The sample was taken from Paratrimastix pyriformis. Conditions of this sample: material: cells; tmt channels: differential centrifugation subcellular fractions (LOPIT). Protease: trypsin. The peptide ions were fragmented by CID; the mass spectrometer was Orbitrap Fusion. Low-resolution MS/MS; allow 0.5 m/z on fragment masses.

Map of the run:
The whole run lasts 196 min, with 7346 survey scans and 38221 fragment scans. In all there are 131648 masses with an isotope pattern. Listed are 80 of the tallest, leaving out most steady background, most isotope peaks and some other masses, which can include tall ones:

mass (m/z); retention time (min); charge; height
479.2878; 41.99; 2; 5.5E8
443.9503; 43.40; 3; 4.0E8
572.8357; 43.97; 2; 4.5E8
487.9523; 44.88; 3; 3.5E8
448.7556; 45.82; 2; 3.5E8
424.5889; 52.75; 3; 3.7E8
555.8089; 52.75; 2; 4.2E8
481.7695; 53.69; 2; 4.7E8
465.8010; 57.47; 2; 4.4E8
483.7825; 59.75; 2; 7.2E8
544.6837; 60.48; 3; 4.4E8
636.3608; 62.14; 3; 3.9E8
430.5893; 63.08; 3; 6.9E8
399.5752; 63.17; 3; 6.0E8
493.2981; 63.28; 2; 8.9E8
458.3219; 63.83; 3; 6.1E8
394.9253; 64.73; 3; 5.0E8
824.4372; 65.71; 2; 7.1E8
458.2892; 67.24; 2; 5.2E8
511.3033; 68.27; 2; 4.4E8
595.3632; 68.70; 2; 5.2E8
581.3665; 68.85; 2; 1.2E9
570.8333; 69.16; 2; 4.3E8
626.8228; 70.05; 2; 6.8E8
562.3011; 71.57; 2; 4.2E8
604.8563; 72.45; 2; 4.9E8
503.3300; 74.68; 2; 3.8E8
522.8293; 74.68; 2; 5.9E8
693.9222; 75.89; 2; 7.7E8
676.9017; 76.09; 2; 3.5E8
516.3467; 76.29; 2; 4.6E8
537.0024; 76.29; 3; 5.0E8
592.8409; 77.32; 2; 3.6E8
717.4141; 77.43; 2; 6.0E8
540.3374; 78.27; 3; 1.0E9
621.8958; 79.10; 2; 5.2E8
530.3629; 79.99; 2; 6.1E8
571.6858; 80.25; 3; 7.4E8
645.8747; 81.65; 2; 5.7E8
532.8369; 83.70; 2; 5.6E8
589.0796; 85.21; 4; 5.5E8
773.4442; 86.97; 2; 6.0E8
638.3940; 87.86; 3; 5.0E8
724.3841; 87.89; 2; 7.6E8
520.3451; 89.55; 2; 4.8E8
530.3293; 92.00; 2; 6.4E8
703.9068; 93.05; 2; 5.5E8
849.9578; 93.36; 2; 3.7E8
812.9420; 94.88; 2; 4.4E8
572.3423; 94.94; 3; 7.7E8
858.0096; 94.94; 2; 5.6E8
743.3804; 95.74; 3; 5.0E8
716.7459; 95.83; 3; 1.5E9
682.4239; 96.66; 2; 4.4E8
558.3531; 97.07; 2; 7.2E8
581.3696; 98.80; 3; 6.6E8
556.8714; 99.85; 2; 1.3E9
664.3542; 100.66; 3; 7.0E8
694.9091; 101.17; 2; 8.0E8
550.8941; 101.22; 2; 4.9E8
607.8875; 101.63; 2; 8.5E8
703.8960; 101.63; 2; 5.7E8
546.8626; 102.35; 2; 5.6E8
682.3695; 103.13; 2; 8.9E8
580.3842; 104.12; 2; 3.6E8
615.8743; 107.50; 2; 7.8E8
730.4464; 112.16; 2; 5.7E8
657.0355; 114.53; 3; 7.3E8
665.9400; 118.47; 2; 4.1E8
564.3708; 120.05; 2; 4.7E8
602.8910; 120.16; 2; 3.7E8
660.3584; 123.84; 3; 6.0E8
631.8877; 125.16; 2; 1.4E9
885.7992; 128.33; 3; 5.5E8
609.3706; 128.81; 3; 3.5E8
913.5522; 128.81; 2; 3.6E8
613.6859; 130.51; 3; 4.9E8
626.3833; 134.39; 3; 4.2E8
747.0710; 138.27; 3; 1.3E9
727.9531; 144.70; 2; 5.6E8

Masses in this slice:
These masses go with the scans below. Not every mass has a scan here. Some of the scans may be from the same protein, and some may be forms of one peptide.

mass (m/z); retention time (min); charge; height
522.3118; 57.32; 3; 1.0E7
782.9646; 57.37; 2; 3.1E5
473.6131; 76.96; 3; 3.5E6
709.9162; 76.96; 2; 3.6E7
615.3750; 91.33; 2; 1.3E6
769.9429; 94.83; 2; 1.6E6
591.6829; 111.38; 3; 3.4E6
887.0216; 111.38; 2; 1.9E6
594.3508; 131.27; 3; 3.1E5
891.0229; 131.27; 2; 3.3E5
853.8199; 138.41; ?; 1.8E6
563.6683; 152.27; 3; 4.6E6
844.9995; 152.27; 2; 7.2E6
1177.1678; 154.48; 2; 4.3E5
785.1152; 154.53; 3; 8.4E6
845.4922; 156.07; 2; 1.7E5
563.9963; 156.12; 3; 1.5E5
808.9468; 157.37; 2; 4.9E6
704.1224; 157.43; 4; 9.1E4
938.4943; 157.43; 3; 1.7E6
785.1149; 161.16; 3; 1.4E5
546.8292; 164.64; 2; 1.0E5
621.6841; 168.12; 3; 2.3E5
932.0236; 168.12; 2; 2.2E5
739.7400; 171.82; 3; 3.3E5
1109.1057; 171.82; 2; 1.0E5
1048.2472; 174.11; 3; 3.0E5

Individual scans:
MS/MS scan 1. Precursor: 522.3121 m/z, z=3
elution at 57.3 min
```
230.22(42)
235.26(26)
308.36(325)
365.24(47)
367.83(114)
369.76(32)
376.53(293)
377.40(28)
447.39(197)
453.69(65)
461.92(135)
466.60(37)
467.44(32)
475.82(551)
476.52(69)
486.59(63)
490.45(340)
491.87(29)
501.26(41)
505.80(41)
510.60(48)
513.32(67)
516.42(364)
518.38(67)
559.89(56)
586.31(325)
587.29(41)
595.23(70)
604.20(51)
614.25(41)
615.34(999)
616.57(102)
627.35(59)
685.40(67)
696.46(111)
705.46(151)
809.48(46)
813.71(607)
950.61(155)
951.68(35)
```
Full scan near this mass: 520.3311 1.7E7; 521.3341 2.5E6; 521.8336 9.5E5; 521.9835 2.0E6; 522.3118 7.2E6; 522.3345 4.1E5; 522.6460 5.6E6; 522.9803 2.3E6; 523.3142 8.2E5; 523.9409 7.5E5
Fragment annotation: 447.39: y2 +AK(+229.16), 518.38: y3 +A, 615.34: y4 +P, 308.36: y4(2+), 490.45: y7(2+) +VQH, 586.31: b3 +(+229.16)-QLD, 685.40: b4 +V, 813.71: b5 +Q, 950.61: b6 +H, 475.82: b6(2+), 559.89: b8(2+) +PA, 376.53: y1 or y5(2+), 516.42: precursor-18(3+), 587.29: b3 isotope, 951.68: b6 isotope
Leading candidate: (+229.16)-QLDVQHPAAK(+229.16)
Confidence: firm
Protein: T-complex protein 1 subunit alpha (PAPYR_5916, A0ABQ8UGI0)

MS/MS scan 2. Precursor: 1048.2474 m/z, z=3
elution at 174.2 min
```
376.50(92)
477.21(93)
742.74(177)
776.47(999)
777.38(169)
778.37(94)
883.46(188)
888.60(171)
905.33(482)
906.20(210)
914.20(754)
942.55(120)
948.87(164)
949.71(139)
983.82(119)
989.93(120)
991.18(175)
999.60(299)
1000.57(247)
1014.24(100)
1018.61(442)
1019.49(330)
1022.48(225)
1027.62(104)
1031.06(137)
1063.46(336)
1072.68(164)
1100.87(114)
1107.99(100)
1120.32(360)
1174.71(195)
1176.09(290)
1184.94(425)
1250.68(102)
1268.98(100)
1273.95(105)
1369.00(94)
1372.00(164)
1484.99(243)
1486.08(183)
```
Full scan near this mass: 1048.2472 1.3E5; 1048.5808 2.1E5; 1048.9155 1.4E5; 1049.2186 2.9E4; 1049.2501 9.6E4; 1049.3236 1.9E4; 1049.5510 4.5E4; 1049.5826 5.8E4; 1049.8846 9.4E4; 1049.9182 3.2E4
Fragment annotation: 477.21: y2 +TK(+229.16), 776.47: y5 +PAM, 1018.61: y7 +LE, 1174.71: y9 +GV, 1022.48: y18(2+), 999.60: b7, 1484.99: b12, 914.20: b15(2+) +N(+0.98)NL, 1063.46: b19(2+), 883.46: b6-17, 905.33: y6 or b15-18(2+), 1072.68: y19(2+) or a8, 777.38: y5 isotope, 1019.49: y7 isotope, 1486.08: b12 isotope
Leading candidate: (+229.16)-WSGLNLVTGDVIN(+0.98)NLAAGVLEPAMTK(+229.16)
Confidence: tentative
Lower-ranked matches: (+229.16)-WSGLNLVTGDVINN(+0.98)LAAGVLEPAMTK(+229.16) (speculative)
Protein: T-complex protein 1 subunit alpha (PAPYR_5916, A0ABQ8UGI0)

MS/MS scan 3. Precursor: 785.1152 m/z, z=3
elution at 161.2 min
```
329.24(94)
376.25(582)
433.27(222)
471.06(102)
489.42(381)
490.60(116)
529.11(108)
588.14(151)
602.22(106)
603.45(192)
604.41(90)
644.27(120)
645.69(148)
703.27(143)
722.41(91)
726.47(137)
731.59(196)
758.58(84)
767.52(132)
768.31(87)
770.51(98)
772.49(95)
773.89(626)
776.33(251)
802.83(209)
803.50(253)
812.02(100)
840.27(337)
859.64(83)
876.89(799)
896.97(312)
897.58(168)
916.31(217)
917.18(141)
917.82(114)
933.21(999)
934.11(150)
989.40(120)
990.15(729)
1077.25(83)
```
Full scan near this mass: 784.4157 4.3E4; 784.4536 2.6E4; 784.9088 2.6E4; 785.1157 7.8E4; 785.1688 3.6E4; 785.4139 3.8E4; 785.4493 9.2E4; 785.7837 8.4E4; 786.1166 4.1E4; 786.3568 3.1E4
Fragment annotation: 376.25: y1 +K(+229.16), 489.42: y2 +L, 731.59: y4 +EL, 588.14: b10(2+), 644.27: b11(2+) +I, 776.33: b13(2+) +YT, 812.02: b14(2+) +A, 876.89: b15(2+) +E, 933.21: b16(2+) +L, 770.51: b6-18, 767.52: b13-18(2+), 802.83: y5 or b14-18(2+), 490.60: y2 isotope
Leading candidate: (+229.16)-EVGDGTTSVVIYTAELLK(+229.16)
Confidence: good
Protein: T-complex protein 1 subunit alpha (PAPYR_5916, A0ABQ8UGI0)

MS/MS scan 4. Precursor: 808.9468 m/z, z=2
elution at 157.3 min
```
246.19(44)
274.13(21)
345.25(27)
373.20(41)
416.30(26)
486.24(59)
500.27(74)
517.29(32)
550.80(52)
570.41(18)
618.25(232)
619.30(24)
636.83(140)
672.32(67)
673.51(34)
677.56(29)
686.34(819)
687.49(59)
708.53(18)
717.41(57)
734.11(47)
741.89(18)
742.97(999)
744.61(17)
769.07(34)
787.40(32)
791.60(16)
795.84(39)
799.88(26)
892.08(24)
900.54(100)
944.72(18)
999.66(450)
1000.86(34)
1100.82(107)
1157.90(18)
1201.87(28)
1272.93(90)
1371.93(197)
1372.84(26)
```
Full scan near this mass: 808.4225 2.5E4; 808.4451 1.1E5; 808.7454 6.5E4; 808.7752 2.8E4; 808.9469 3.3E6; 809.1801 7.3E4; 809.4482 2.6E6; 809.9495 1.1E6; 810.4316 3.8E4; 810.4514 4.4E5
Fragment annotation: 246.19: y2 +IN, 345.25: y3 +V, 517.29: y5 +GD, 618.25: y6 +T, 717.41: y7 +V, 1201.87: y12, 416.30: b1 +(+229.16)-W, 787.40: b5, 900.54: b6 +L, 999.66: b7 +V, 1100.82: b8 +T, 1272.93: b10 +GD, 1371.93: b11 +V, 500.27: y5-17, 619.30: y6 isotope, 1372.84: b11 isotope
Leading candidate: (+229.16)-WSGLNLVTGDVIN
Confidence: firm
Protein: T-complex protein 1 subunit alpha (PAPYR_5916, A0ABQ8UGI0)

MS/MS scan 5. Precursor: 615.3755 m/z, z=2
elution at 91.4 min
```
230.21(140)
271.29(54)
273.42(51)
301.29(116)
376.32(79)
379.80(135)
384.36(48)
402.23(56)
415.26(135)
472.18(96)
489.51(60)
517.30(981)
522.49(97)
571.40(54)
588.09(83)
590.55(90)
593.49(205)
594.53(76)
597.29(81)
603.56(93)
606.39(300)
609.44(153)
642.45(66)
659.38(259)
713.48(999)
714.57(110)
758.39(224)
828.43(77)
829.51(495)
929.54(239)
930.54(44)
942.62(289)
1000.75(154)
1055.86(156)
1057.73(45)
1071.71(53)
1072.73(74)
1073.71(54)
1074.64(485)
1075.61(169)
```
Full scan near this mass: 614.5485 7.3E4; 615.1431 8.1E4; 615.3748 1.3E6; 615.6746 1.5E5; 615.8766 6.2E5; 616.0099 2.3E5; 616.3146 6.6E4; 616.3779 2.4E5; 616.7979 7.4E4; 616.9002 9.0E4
Fragment annotation: 571.40: y5, 642.45: y6 +A, 713.48: y7 +A, 828.43: y8 +D, 929.54: y9 +T, 301.29: b1 +(+229.16)-A, 402.23: b2 +T, 517.30: b3 +D, 659.38: b5 +AA, 758.39: b6 +V, 829.51: b7 +A, 942.62: b8 +I, 271.29: y2-17, 606.39: precursor-18(2+), 714.57: y7 isotope, 930.54: y9 isotope
Leading candidate: (+229.16)-ATDAAVAILR
Confidence: firm
Protein: T-complex protein 1 subunit alpha (PAPYR_5916, A0ABQ8UGI0)

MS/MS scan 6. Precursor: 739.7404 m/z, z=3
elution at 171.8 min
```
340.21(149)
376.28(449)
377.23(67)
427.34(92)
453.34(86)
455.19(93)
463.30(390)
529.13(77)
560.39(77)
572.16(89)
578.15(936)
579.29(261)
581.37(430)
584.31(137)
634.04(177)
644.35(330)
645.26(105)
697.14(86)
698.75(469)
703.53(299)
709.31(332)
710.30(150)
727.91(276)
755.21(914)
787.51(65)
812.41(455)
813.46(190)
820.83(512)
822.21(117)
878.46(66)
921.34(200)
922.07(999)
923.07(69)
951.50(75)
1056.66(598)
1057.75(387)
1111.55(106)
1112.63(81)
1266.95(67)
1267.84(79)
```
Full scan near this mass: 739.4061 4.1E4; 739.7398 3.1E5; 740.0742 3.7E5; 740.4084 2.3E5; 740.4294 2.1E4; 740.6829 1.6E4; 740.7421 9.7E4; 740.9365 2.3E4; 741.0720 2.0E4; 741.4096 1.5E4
Fragment annotation: 376.28: y1 +K(+229.16), 463.30: y2 +S, 578.15: y3 +D, 709.31: y4 +M, 951.50: y6 +EL, 581.37: y8(2+) +PI, 703.53: y10(2+) +PF, 787.51: y12(2+) +PA, 644.35: b3 +(+229.16)-WDI, 812.41: b5 +PA, 455.19: b6(2+) +P, 1056.66: b7 +F, 529.13: b7(2+), 634.04: b9(2+) +PI, 698.75: b10(2+) +E, 755.21: b11(2+) +L, 820.83: b12(2+) +M, 921.34: b14(2+) +DS, 560.39: y3-18, 377.23: y1 isotope, 579.29: y3 isotope, 645.26: b3 isotope, 710.30: y4 isotope, 813.46: b5 isotope, 1057.75: b7 isotope
Leading candidate: (+229.16)-WDIPAPFPIELMDSK(+229.16)
Confidence: firm
Protein: Uncharacterized protein (PAPYR_6325, A0ABQ8UJE4)

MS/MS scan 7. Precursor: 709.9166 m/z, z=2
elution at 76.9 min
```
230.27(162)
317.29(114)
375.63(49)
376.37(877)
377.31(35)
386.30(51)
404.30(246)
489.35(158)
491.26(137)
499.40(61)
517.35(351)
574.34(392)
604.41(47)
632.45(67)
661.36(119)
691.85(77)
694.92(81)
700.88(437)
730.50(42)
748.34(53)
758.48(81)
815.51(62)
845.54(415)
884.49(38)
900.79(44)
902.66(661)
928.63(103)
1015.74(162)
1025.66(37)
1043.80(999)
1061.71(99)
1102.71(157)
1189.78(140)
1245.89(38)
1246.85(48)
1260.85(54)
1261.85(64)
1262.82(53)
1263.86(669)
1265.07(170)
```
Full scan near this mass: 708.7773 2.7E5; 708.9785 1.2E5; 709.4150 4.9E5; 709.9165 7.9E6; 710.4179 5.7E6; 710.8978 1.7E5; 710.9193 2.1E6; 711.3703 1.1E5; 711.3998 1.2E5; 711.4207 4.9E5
Fragment annotation: 376.37: y1 +K(+229.16), 491.26: y2 +D, 604.41: y3 +L, 661.36: y4 +G, 845.54: y6 +PS, 902.66: y7 +G, 1015.74: y8 +L, 1102.71: y9 +S, 317.29: b1 +(+229.16)-S, 404.30: b2 +S, 517.35: b3 +L, 574.34: b4 +G, 758.48: b6 +PS, 815.51: b7 +G, 928.63: b8 +L, 1043.80: b9 +D, 884.49: y7-18, 386.30: b2-18, 499.40: b3-18, 1025.66: b9-18, 489.35: a3, 700.88: precursor-18(2+), 377.31: y1 isotope
Leading candidate: (+229.16)-SSLGPSGLDK(+229.16)
Confidence: firm
Protein: T-complex protein 1 subunit alpha (PAPYR_5916, A0ABQ8UGI0)

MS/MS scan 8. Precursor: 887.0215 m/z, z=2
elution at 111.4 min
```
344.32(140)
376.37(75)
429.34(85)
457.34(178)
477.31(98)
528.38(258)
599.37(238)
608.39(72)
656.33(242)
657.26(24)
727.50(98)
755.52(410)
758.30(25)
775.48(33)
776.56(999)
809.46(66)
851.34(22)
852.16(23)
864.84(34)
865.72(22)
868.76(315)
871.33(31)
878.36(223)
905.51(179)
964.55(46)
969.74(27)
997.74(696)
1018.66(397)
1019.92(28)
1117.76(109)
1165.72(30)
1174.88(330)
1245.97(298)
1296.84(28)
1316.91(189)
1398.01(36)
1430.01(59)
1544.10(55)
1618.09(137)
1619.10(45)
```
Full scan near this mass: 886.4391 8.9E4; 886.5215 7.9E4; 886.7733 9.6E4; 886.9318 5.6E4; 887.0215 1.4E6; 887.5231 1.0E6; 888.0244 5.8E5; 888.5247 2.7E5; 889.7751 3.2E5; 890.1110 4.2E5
Fragment annotation: 376.37: y1 +K(+229.16), 477.31: y2 +T, 608.39: y3 +M, 776.56: y5 +PA, 905.51: y6 +E, 1018.66: y7 +L, 1117.76: y8 +V, 1174.88: y9 +G, 1245.97: y10 +A, 1316.91: y11 +A, 1430.01: y12 +L, 344.32: b1 +(+229.16)-N, 457.34: b2 +L, 528.38: b3 +A, 599.37: b4 +A, 656.33: b5 +G, 755.52: b6 +V, 868.76: b7 +L, 997.74: b8 +E, 1165.72: b10 +PA, 1296.84: b11 +M, 1398.01: b12 +T, 429.34: a2, 727.50: a6, 969.74: a8, 878.36: precursor-18(2+), 657.26: b5 isotope
Leading candidate: (+229.16)-NLAAGVLEPAMTK(+229.16)
Confidence: firm
Protein: T-complex protein 1 subunit alpha (PAPYR_5916, A0ABQ8UGI0)

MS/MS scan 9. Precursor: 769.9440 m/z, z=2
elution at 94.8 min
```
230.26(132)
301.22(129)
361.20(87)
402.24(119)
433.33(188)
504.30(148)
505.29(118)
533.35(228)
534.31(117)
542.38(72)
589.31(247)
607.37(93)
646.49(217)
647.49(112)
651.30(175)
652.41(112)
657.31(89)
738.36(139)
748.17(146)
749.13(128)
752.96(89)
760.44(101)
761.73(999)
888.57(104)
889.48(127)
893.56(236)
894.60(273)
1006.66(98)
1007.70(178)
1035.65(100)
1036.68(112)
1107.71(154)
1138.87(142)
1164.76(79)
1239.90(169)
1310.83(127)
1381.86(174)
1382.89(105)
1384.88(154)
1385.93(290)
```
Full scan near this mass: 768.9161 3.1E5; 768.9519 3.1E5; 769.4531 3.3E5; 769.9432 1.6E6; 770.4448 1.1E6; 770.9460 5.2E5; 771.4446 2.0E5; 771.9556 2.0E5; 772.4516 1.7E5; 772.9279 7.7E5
Fragment annotation: 433.33: y2 +GK(+229.16), 504.30: y3 +A, 651.30: y4 +F, 893.56: y6 +NQ, 1006.66: y7 +I, 301.22: b1 +(+229.16)-A, 402.24: b2 +T, 533.35: b3 +M, 646.49: b4 +I, 760.44: b5 +N, 888.57: b6 +Q, 1035.65: b7 +F, 647.49: b4 isotope
Leading candidate: (+229.16)-ATMINQFAGK(+229.16)
Confidence: firm
Protein: Uncharacterized protein (PAPYR_8317, A0ABQ8UGH5)

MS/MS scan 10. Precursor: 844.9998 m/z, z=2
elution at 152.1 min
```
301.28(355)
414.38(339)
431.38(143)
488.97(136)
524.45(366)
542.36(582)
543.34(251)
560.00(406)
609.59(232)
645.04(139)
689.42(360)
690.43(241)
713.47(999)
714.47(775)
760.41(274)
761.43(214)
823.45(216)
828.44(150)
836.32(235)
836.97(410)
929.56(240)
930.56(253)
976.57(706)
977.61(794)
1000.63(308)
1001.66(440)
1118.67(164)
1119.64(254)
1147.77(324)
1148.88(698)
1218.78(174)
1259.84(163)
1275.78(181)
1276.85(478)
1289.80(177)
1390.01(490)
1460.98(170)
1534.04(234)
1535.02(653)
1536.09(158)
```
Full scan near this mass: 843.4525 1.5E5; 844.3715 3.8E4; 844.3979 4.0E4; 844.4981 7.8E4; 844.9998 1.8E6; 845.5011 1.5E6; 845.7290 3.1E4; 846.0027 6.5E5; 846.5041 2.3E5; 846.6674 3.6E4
Against scan 5, this peptide measures about 459.25 Da heavier. Recurring here: scan 5's b1, y7, y8 and y9. Shifted by that mass: that scan's b3 to 976.57 (b7 here), b5 to 1118.67 (b9 here).
Fragment annotation: 713.47: y7, 828.44: y8 +D, 929.56: y9 +T, 1000.63: y10 +A, 1147.77: y11 +F, 1275.78: y12 +Q, 301.28: b1 +(+229.16)-A, 414.38: b2 +L, 542.36: b3 +Q, 689.42: b4 +F, 760.41: b5 +A, 976.57: b7 +TD, 1118.67: b9 +AA, 524.45: b3-18, 836.32: precursor-18(2+), 836.97: precursor-17(2+), 543.34: b3 isotope
Leading candidate: (+229.16)-ALQFATDAAVAILR
Confidence: firm
Protein: T-complex protein 1 subunit alpha (PAPYR_5916, A0ABQ8UGI0)

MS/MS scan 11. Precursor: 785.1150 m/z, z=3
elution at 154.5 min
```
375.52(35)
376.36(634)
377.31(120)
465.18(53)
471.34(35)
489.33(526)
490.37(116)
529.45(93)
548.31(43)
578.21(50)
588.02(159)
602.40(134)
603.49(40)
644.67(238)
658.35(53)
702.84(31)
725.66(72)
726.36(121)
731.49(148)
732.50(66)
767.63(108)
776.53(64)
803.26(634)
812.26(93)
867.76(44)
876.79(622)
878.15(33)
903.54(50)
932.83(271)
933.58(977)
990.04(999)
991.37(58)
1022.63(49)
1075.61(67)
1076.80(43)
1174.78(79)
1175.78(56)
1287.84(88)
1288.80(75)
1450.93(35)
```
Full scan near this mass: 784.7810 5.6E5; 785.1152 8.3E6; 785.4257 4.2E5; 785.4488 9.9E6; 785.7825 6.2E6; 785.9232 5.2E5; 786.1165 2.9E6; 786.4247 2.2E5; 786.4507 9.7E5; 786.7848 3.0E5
The same precursor as scan 3, but 7 min earlier. Recurring here: scan 3's b11(2+), b13(2+), b14(2+), b15(2+), b16(2+), y1, y2 and y4.
Fragment annotation: 376.36: y1 +K(+229.16), 489.33: y2 +L, 602.40: y3 +L, 731.49: y4 +E, 903.54: y6 +TA, 1075.61: b9, 1174.78: b10 +V, 588.02: b10(2+), 1287.84: b11 +I, 644.67: b11(2+), 1450.93: b12 +Y, 726.36: b12(2+), 776.53: b13(2+) +T, 812.26: b14(2+) +A, 876.79: b15(2+) +E, 932.83: b16(2+) +L, 471.34: y2-18, 529.45: b9-18(2+), 767.63: b13-18(2+), 803.26: b14-18(2+), 377.31: y1 isotope, 490.37: y2 isotope, 603.49: y3 isotope, 732.50: y4 isotope, 1076.80: b9 isotope, 1175.78: b10 isotope, 1288.80: b11 isotope
Leading candidate: (+229.16)-EVGDGTTSVVIYTAELLK(+229.16)
Confidence: firm
Protein: T-complex protein 1 subunit alpha (PAPYR_5916, A0ABQ8UGI0)

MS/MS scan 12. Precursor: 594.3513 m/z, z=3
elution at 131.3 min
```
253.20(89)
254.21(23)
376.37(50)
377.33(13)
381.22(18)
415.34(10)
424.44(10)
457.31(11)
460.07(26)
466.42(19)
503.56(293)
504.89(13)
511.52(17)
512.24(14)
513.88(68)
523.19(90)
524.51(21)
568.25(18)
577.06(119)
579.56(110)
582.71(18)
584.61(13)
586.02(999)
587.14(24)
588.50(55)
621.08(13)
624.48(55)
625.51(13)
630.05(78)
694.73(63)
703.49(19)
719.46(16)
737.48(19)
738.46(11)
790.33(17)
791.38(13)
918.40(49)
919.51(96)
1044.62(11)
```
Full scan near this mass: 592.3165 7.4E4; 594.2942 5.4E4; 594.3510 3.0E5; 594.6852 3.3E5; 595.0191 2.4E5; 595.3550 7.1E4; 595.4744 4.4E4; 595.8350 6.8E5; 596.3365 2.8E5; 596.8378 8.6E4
Fragment annotation: 376.37: y1 +K(+229.16), 624.48: y3 +TF, 503.56: b2 +(+229.16)-SW, 579.56: b8(2+), 630.05: b9(2+) +T, 919.51: y6-18, 513.88: b7-18(2+), 694.73: b10-18(2+), 523.19: b7(2+) or y2, 588.50: precursor-18(3+), 377.33: y1 isotope, 625.51: y3 isotope
Leading candidate: (+229.16)-SWVQNSLLTFK(+229.16)
Confidence: firm
Protein: T-complex protein 1 subunit alpha (PAPYR_5916, A0ABQ8UGI0)

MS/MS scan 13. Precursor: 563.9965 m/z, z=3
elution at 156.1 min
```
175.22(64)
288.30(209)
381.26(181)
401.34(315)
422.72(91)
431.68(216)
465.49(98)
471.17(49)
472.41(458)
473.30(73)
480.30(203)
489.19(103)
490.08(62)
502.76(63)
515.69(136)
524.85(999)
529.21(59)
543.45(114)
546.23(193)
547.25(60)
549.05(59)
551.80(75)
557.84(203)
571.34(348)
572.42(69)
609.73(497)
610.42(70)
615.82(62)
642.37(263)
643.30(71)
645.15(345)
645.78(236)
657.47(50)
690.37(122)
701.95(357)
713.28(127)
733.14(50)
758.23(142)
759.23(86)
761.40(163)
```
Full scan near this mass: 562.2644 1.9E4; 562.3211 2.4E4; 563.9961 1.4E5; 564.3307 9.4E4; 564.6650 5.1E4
Compared with scan 5, this peptide measures about 460.23 Da heavier. Shared peaks include that scan's y5, y6 and y7. Moved by the same mass: scan 5's b1 to 761.40 (b5 here).
Fragment annotation: 175.22: y1 +R, 288.30: y2 +L, 401.34: y3 +I, 472.41: y4 +A, 571.34: y5 +V, 642.37: y6 +A, 713.28: y7 +A, 465.49: y9(2+) +TD, 543.45: b3 +(+229.16)-ALQ(+0.98), 690.37: b4 +F, 761.40: b5 +A, 381.26: b5(2+), 489.19: b7(2+) +TD, 524.85: b8(2+) +A, 609.73: b10(2+) +AV, 645.15: b11(2+) +A, 701.95: b12(2+) +I, 758.23: b13(2+) +L, 480.30: b7-18(2+), 515.69: b8-18(2+), 473.30: y4 isotope, 572.42: y5 isotope, 643.30: y6 isotope
Leading candidate: (+229.16)-ALQ(+0.98)FATDAAVAILR
Confidence: good
Protein: T-complex protein 1 subunit alpha (PAPYR_5916, A0ABQ8UGI0)

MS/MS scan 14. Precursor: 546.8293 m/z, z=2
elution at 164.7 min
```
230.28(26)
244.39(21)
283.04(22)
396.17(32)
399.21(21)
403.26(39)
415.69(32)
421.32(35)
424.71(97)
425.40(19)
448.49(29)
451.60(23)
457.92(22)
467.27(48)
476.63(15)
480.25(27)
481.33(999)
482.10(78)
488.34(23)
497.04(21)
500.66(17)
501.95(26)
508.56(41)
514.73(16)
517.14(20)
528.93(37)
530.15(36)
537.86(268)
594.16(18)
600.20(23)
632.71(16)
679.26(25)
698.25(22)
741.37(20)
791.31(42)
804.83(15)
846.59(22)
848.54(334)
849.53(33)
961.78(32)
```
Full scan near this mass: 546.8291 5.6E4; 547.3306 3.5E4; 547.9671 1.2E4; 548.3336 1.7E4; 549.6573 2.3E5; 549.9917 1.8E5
Fragment annotation: 403.26: y4, 448.49: b2 +(+229.16)-FA, 791.31: b5 +ELT, 848.54: b6 +G, 961.78: b7 +L, 537.86: precursor-18(2+), 849.53: b6 isotope
Leading candidate: (+229.16)-FAELTGLL
Confidence: firm
Protein: Uncharacterized protein (PAPYR_8317, A0ABQ8UGH5)

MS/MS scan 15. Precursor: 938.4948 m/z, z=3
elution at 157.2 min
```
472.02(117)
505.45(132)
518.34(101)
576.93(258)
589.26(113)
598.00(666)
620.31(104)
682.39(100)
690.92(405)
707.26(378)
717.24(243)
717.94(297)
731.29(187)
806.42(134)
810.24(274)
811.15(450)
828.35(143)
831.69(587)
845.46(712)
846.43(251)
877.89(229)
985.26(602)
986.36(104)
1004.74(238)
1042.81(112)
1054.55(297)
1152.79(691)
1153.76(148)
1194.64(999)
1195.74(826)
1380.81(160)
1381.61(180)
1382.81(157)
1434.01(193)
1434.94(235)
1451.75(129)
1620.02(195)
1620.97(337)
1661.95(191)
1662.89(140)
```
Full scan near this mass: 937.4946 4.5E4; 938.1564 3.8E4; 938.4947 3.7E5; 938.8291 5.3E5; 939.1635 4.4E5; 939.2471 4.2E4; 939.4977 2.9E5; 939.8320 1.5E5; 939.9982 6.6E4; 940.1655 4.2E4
Fragment annotation: 505.45: y4, 620.31: y5 +D, 707.26: y6 +S, 806.42: y7 +V, 1194.64: y10 +PQY, 598.00: y10(2+), 1380.81: y11 +W, 690.92: y11(2+), 1451.75: y12 +A, 1661.95: y14 +PL, 831.69: y14(2+), 985.26: y17(2+) +PPL, 731.29: b4, 845.46: b5 +N, 472.02: b6(2+) +P, 1152.79: b8 +PL, 576.93: b8(2+), 1434.01: b11 +PLA, 1620.02: b12 +W, 1004.74: b15(2+) +PQY, 1054.55: b16(2+) +V, 846.43: b5 isotope, 1153.76: b8 isotope, 1195.74: y10 isotope, 1662.89: y14 isotope
Leading candidate: (+229.16)-YPLQNPPLPLAWPQYVSDC(+57.02)GIR
Confidence: good
Protein: T-complex protein 1 subunit alpha (PAPYR_5916, A0ABQ8UGI0)

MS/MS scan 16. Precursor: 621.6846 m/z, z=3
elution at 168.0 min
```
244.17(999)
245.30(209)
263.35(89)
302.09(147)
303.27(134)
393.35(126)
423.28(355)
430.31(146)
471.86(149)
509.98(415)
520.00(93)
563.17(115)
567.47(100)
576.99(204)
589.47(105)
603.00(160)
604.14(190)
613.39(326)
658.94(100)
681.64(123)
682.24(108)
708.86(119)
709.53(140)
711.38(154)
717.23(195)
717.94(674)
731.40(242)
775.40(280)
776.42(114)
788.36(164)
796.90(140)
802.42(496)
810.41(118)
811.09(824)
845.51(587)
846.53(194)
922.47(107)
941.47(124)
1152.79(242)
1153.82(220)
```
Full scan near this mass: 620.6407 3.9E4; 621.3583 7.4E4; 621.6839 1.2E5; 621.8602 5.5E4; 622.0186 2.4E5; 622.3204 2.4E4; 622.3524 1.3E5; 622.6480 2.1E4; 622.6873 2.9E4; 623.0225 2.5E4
Compared with scan 15, the neutral mass is about 950.43 Da lighter. Shared peaks include that scan's b4, b5, b8 and b8(2+). Shifted by that mass: that scan's y10 to 244.17 (y2 here), y11 to 430.31 (y3 here), y14 to 711.38 (y6 here).
Fragment annotation: 244.17: y2 +PQ, 430.31: y3 +W, 711.38: y6 +PLA, 393.35: b1 +(+229.16)-Y, 731.40: b4 +PLQ, 845.51: b5 +N, 423.28: b5(2+), 1152.79: b8 +PPL, 576.99: b8(2+), 682.24: b10(2+) +PL, 810.41: b12(2+) +AW, 846.53: b5 isotope, 1153.82: b8 isotope
Leading candidate: (+229.16)-YPLQNPPLPLAWPQ
Confidence: firm
Protein: T-complex protein 1 subunit alpha (PAPYR_5916, A0ABQ8UGI0)

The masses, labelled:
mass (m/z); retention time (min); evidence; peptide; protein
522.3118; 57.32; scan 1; (+229.16)-QLDVQHPAAK(+229.16); T-complex protein 1 subunit alpha (A0ABQ8UGI0)
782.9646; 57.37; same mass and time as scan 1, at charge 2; (+229.16)-QLDVQHPAAK(+229.16); T-complex protein 1 subunit alpha (A0ABQ8UGI0)
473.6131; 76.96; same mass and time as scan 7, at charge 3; (+229.16)-SSLGPSGLDK(+229.16); T-complex protein 1 subunit alpha (A0ABQ8UGI0)
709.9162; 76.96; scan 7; (+229.16)-SSLGPSGLDK(+229.16); T-complex protein 1 subunit alpha (A0ABQ8UGI0)
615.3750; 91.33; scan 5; (+229.16)-ATDAAVAILR; T-complex protein 1 subunit alpha (A0ABQ8UGI0)
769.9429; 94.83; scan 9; (+229.16)-ATMINQFAGK(+229.16); Uncharacterized protein (A0ABQ8UGH5)
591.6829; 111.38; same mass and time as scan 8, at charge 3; (+229.16)-NLAAGVLEPAMTK(+229.16); T-complex protein 1 subunit alpha (A0ABQ8UGI0)
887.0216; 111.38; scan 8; (+229.16)-NLAAGVLEPAMTK(+229.16); T-complex protein 1 subunit alpha (A0ABQ8UGI0)
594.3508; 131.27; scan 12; (+229.16)-SWVQNSLLTFK(+229.16); T-complex protein 1 subunit alpha (A0ABQ8UGI0)
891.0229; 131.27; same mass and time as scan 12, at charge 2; (+229.16)-SWVQNSLLTFK(+229.16); T-complex protein 1 subunit alpha (A0ABQ8UGI0)
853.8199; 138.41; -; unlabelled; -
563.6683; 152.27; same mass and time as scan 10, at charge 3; (+229.16)-ALQFATDAAVAILR; T-complex protein 1 subunit alpha (A0ABQ8UGI0)
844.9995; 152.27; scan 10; (+229.16)-ALQFATDAAVAILR; T-complex protein 1 subunit alpha (A0ABQ8UGI0)
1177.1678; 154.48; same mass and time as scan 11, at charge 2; (+229.16)-EVGDGTTSVVIYTAELLK(+229.16); T-complex protein 1 subunit alpha (A0ABQ8UGI0)
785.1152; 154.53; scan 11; (+229.16)-EVGDGTTSVVIYTAELLK(+229.16); T-complex protein 1 subunit alpha (A0ABQ8UGI0)
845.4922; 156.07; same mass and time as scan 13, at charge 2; (+229.16)-ALQ(+0.98)FATDAAVAILR; T-complex protein 1 subunit alpha (A0ABQ8UGI0)
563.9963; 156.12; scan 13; (+229.16)-ALQ(+0.98)FATDAAVAILR; T-complex protein 1 subunit alpha (A0ABQ8UGI0)
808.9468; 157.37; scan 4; (+229.16)-WSGLNLVTGDVIN; T-complex protein 1 subunit alpha (A0ABQ8UGI0)
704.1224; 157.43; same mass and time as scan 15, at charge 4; (+229.16)-YPLQNPPLPLAWPQYVSDC(+57.02)GIR; T-complex protein 1 subunit alpha (A0ABQ8UGI0)
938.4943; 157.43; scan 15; (+229.16)-YPLQNPPLPLAWPQYVSDC(+57.02)GIR; T-complex protein 1 subunit alpha (A0ABQ8UGI0)
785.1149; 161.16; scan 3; (+229.16)-EVGDGTTSVVIYTAELLK(+229.16); T-complex protein 1 subunit alpha (A0ABQ8UGI0)
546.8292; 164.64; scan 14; (+229.16)-FAELTGLL; Uncharacterized protein (A0ABQ8UGH5)
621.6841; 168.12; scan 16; (+229.16)-YPLQNPPLPLAWPQ; T-complex protein 1 subunit alpha (A0ABQ8UGI0)
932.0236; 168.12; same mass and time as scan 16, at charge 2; (+229.16)-YPLQNPPLPLAWPQ; T-complex protein 1 subunit alpha (A0ABQ8UGI0)
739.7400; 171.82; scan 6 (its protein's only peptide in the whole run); (+229.16)-WDIPAPFPIELMDSK(+229.16); Uncharacterized protein (A0ABQ8UJE4) (rests on one peptide)
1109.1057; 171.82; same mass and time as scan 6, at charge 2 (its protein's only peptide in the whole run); (+229.16)-WDIPAPFPIELMDSK(+229.16); Uncharacterized protein (A0ABQ8UJE4) (rests on one peptide)
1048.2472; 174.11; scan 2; (+229.16)-WSGLNLVTGDVIN(+0.98)NLAAGVLEPAMTK(+229.16) (site uncertain); T-complex protein 1 subunit alpha (A0ABQ8UGI0)

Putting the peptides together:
- Scans 1, 2, 3, 4, 5, 7, 8, 10, 11, 12, 13, 15 and 16: 11 peptides of T-complex protein 1 subunit alpha (PAPYR_5916, A0ABQ8UGI0). These scans cover residues 14-35, 97-107, 419-428, 449-458, 470-487, 874-899 and 902-915 of its 933 residues.
- Scans 9 and 14: 2 peptides of Uncharacterized protein (PAPYR_8317, A0ABQ8UGH5). These scans cover residues 92-99 and 181-190 of its 200 residues.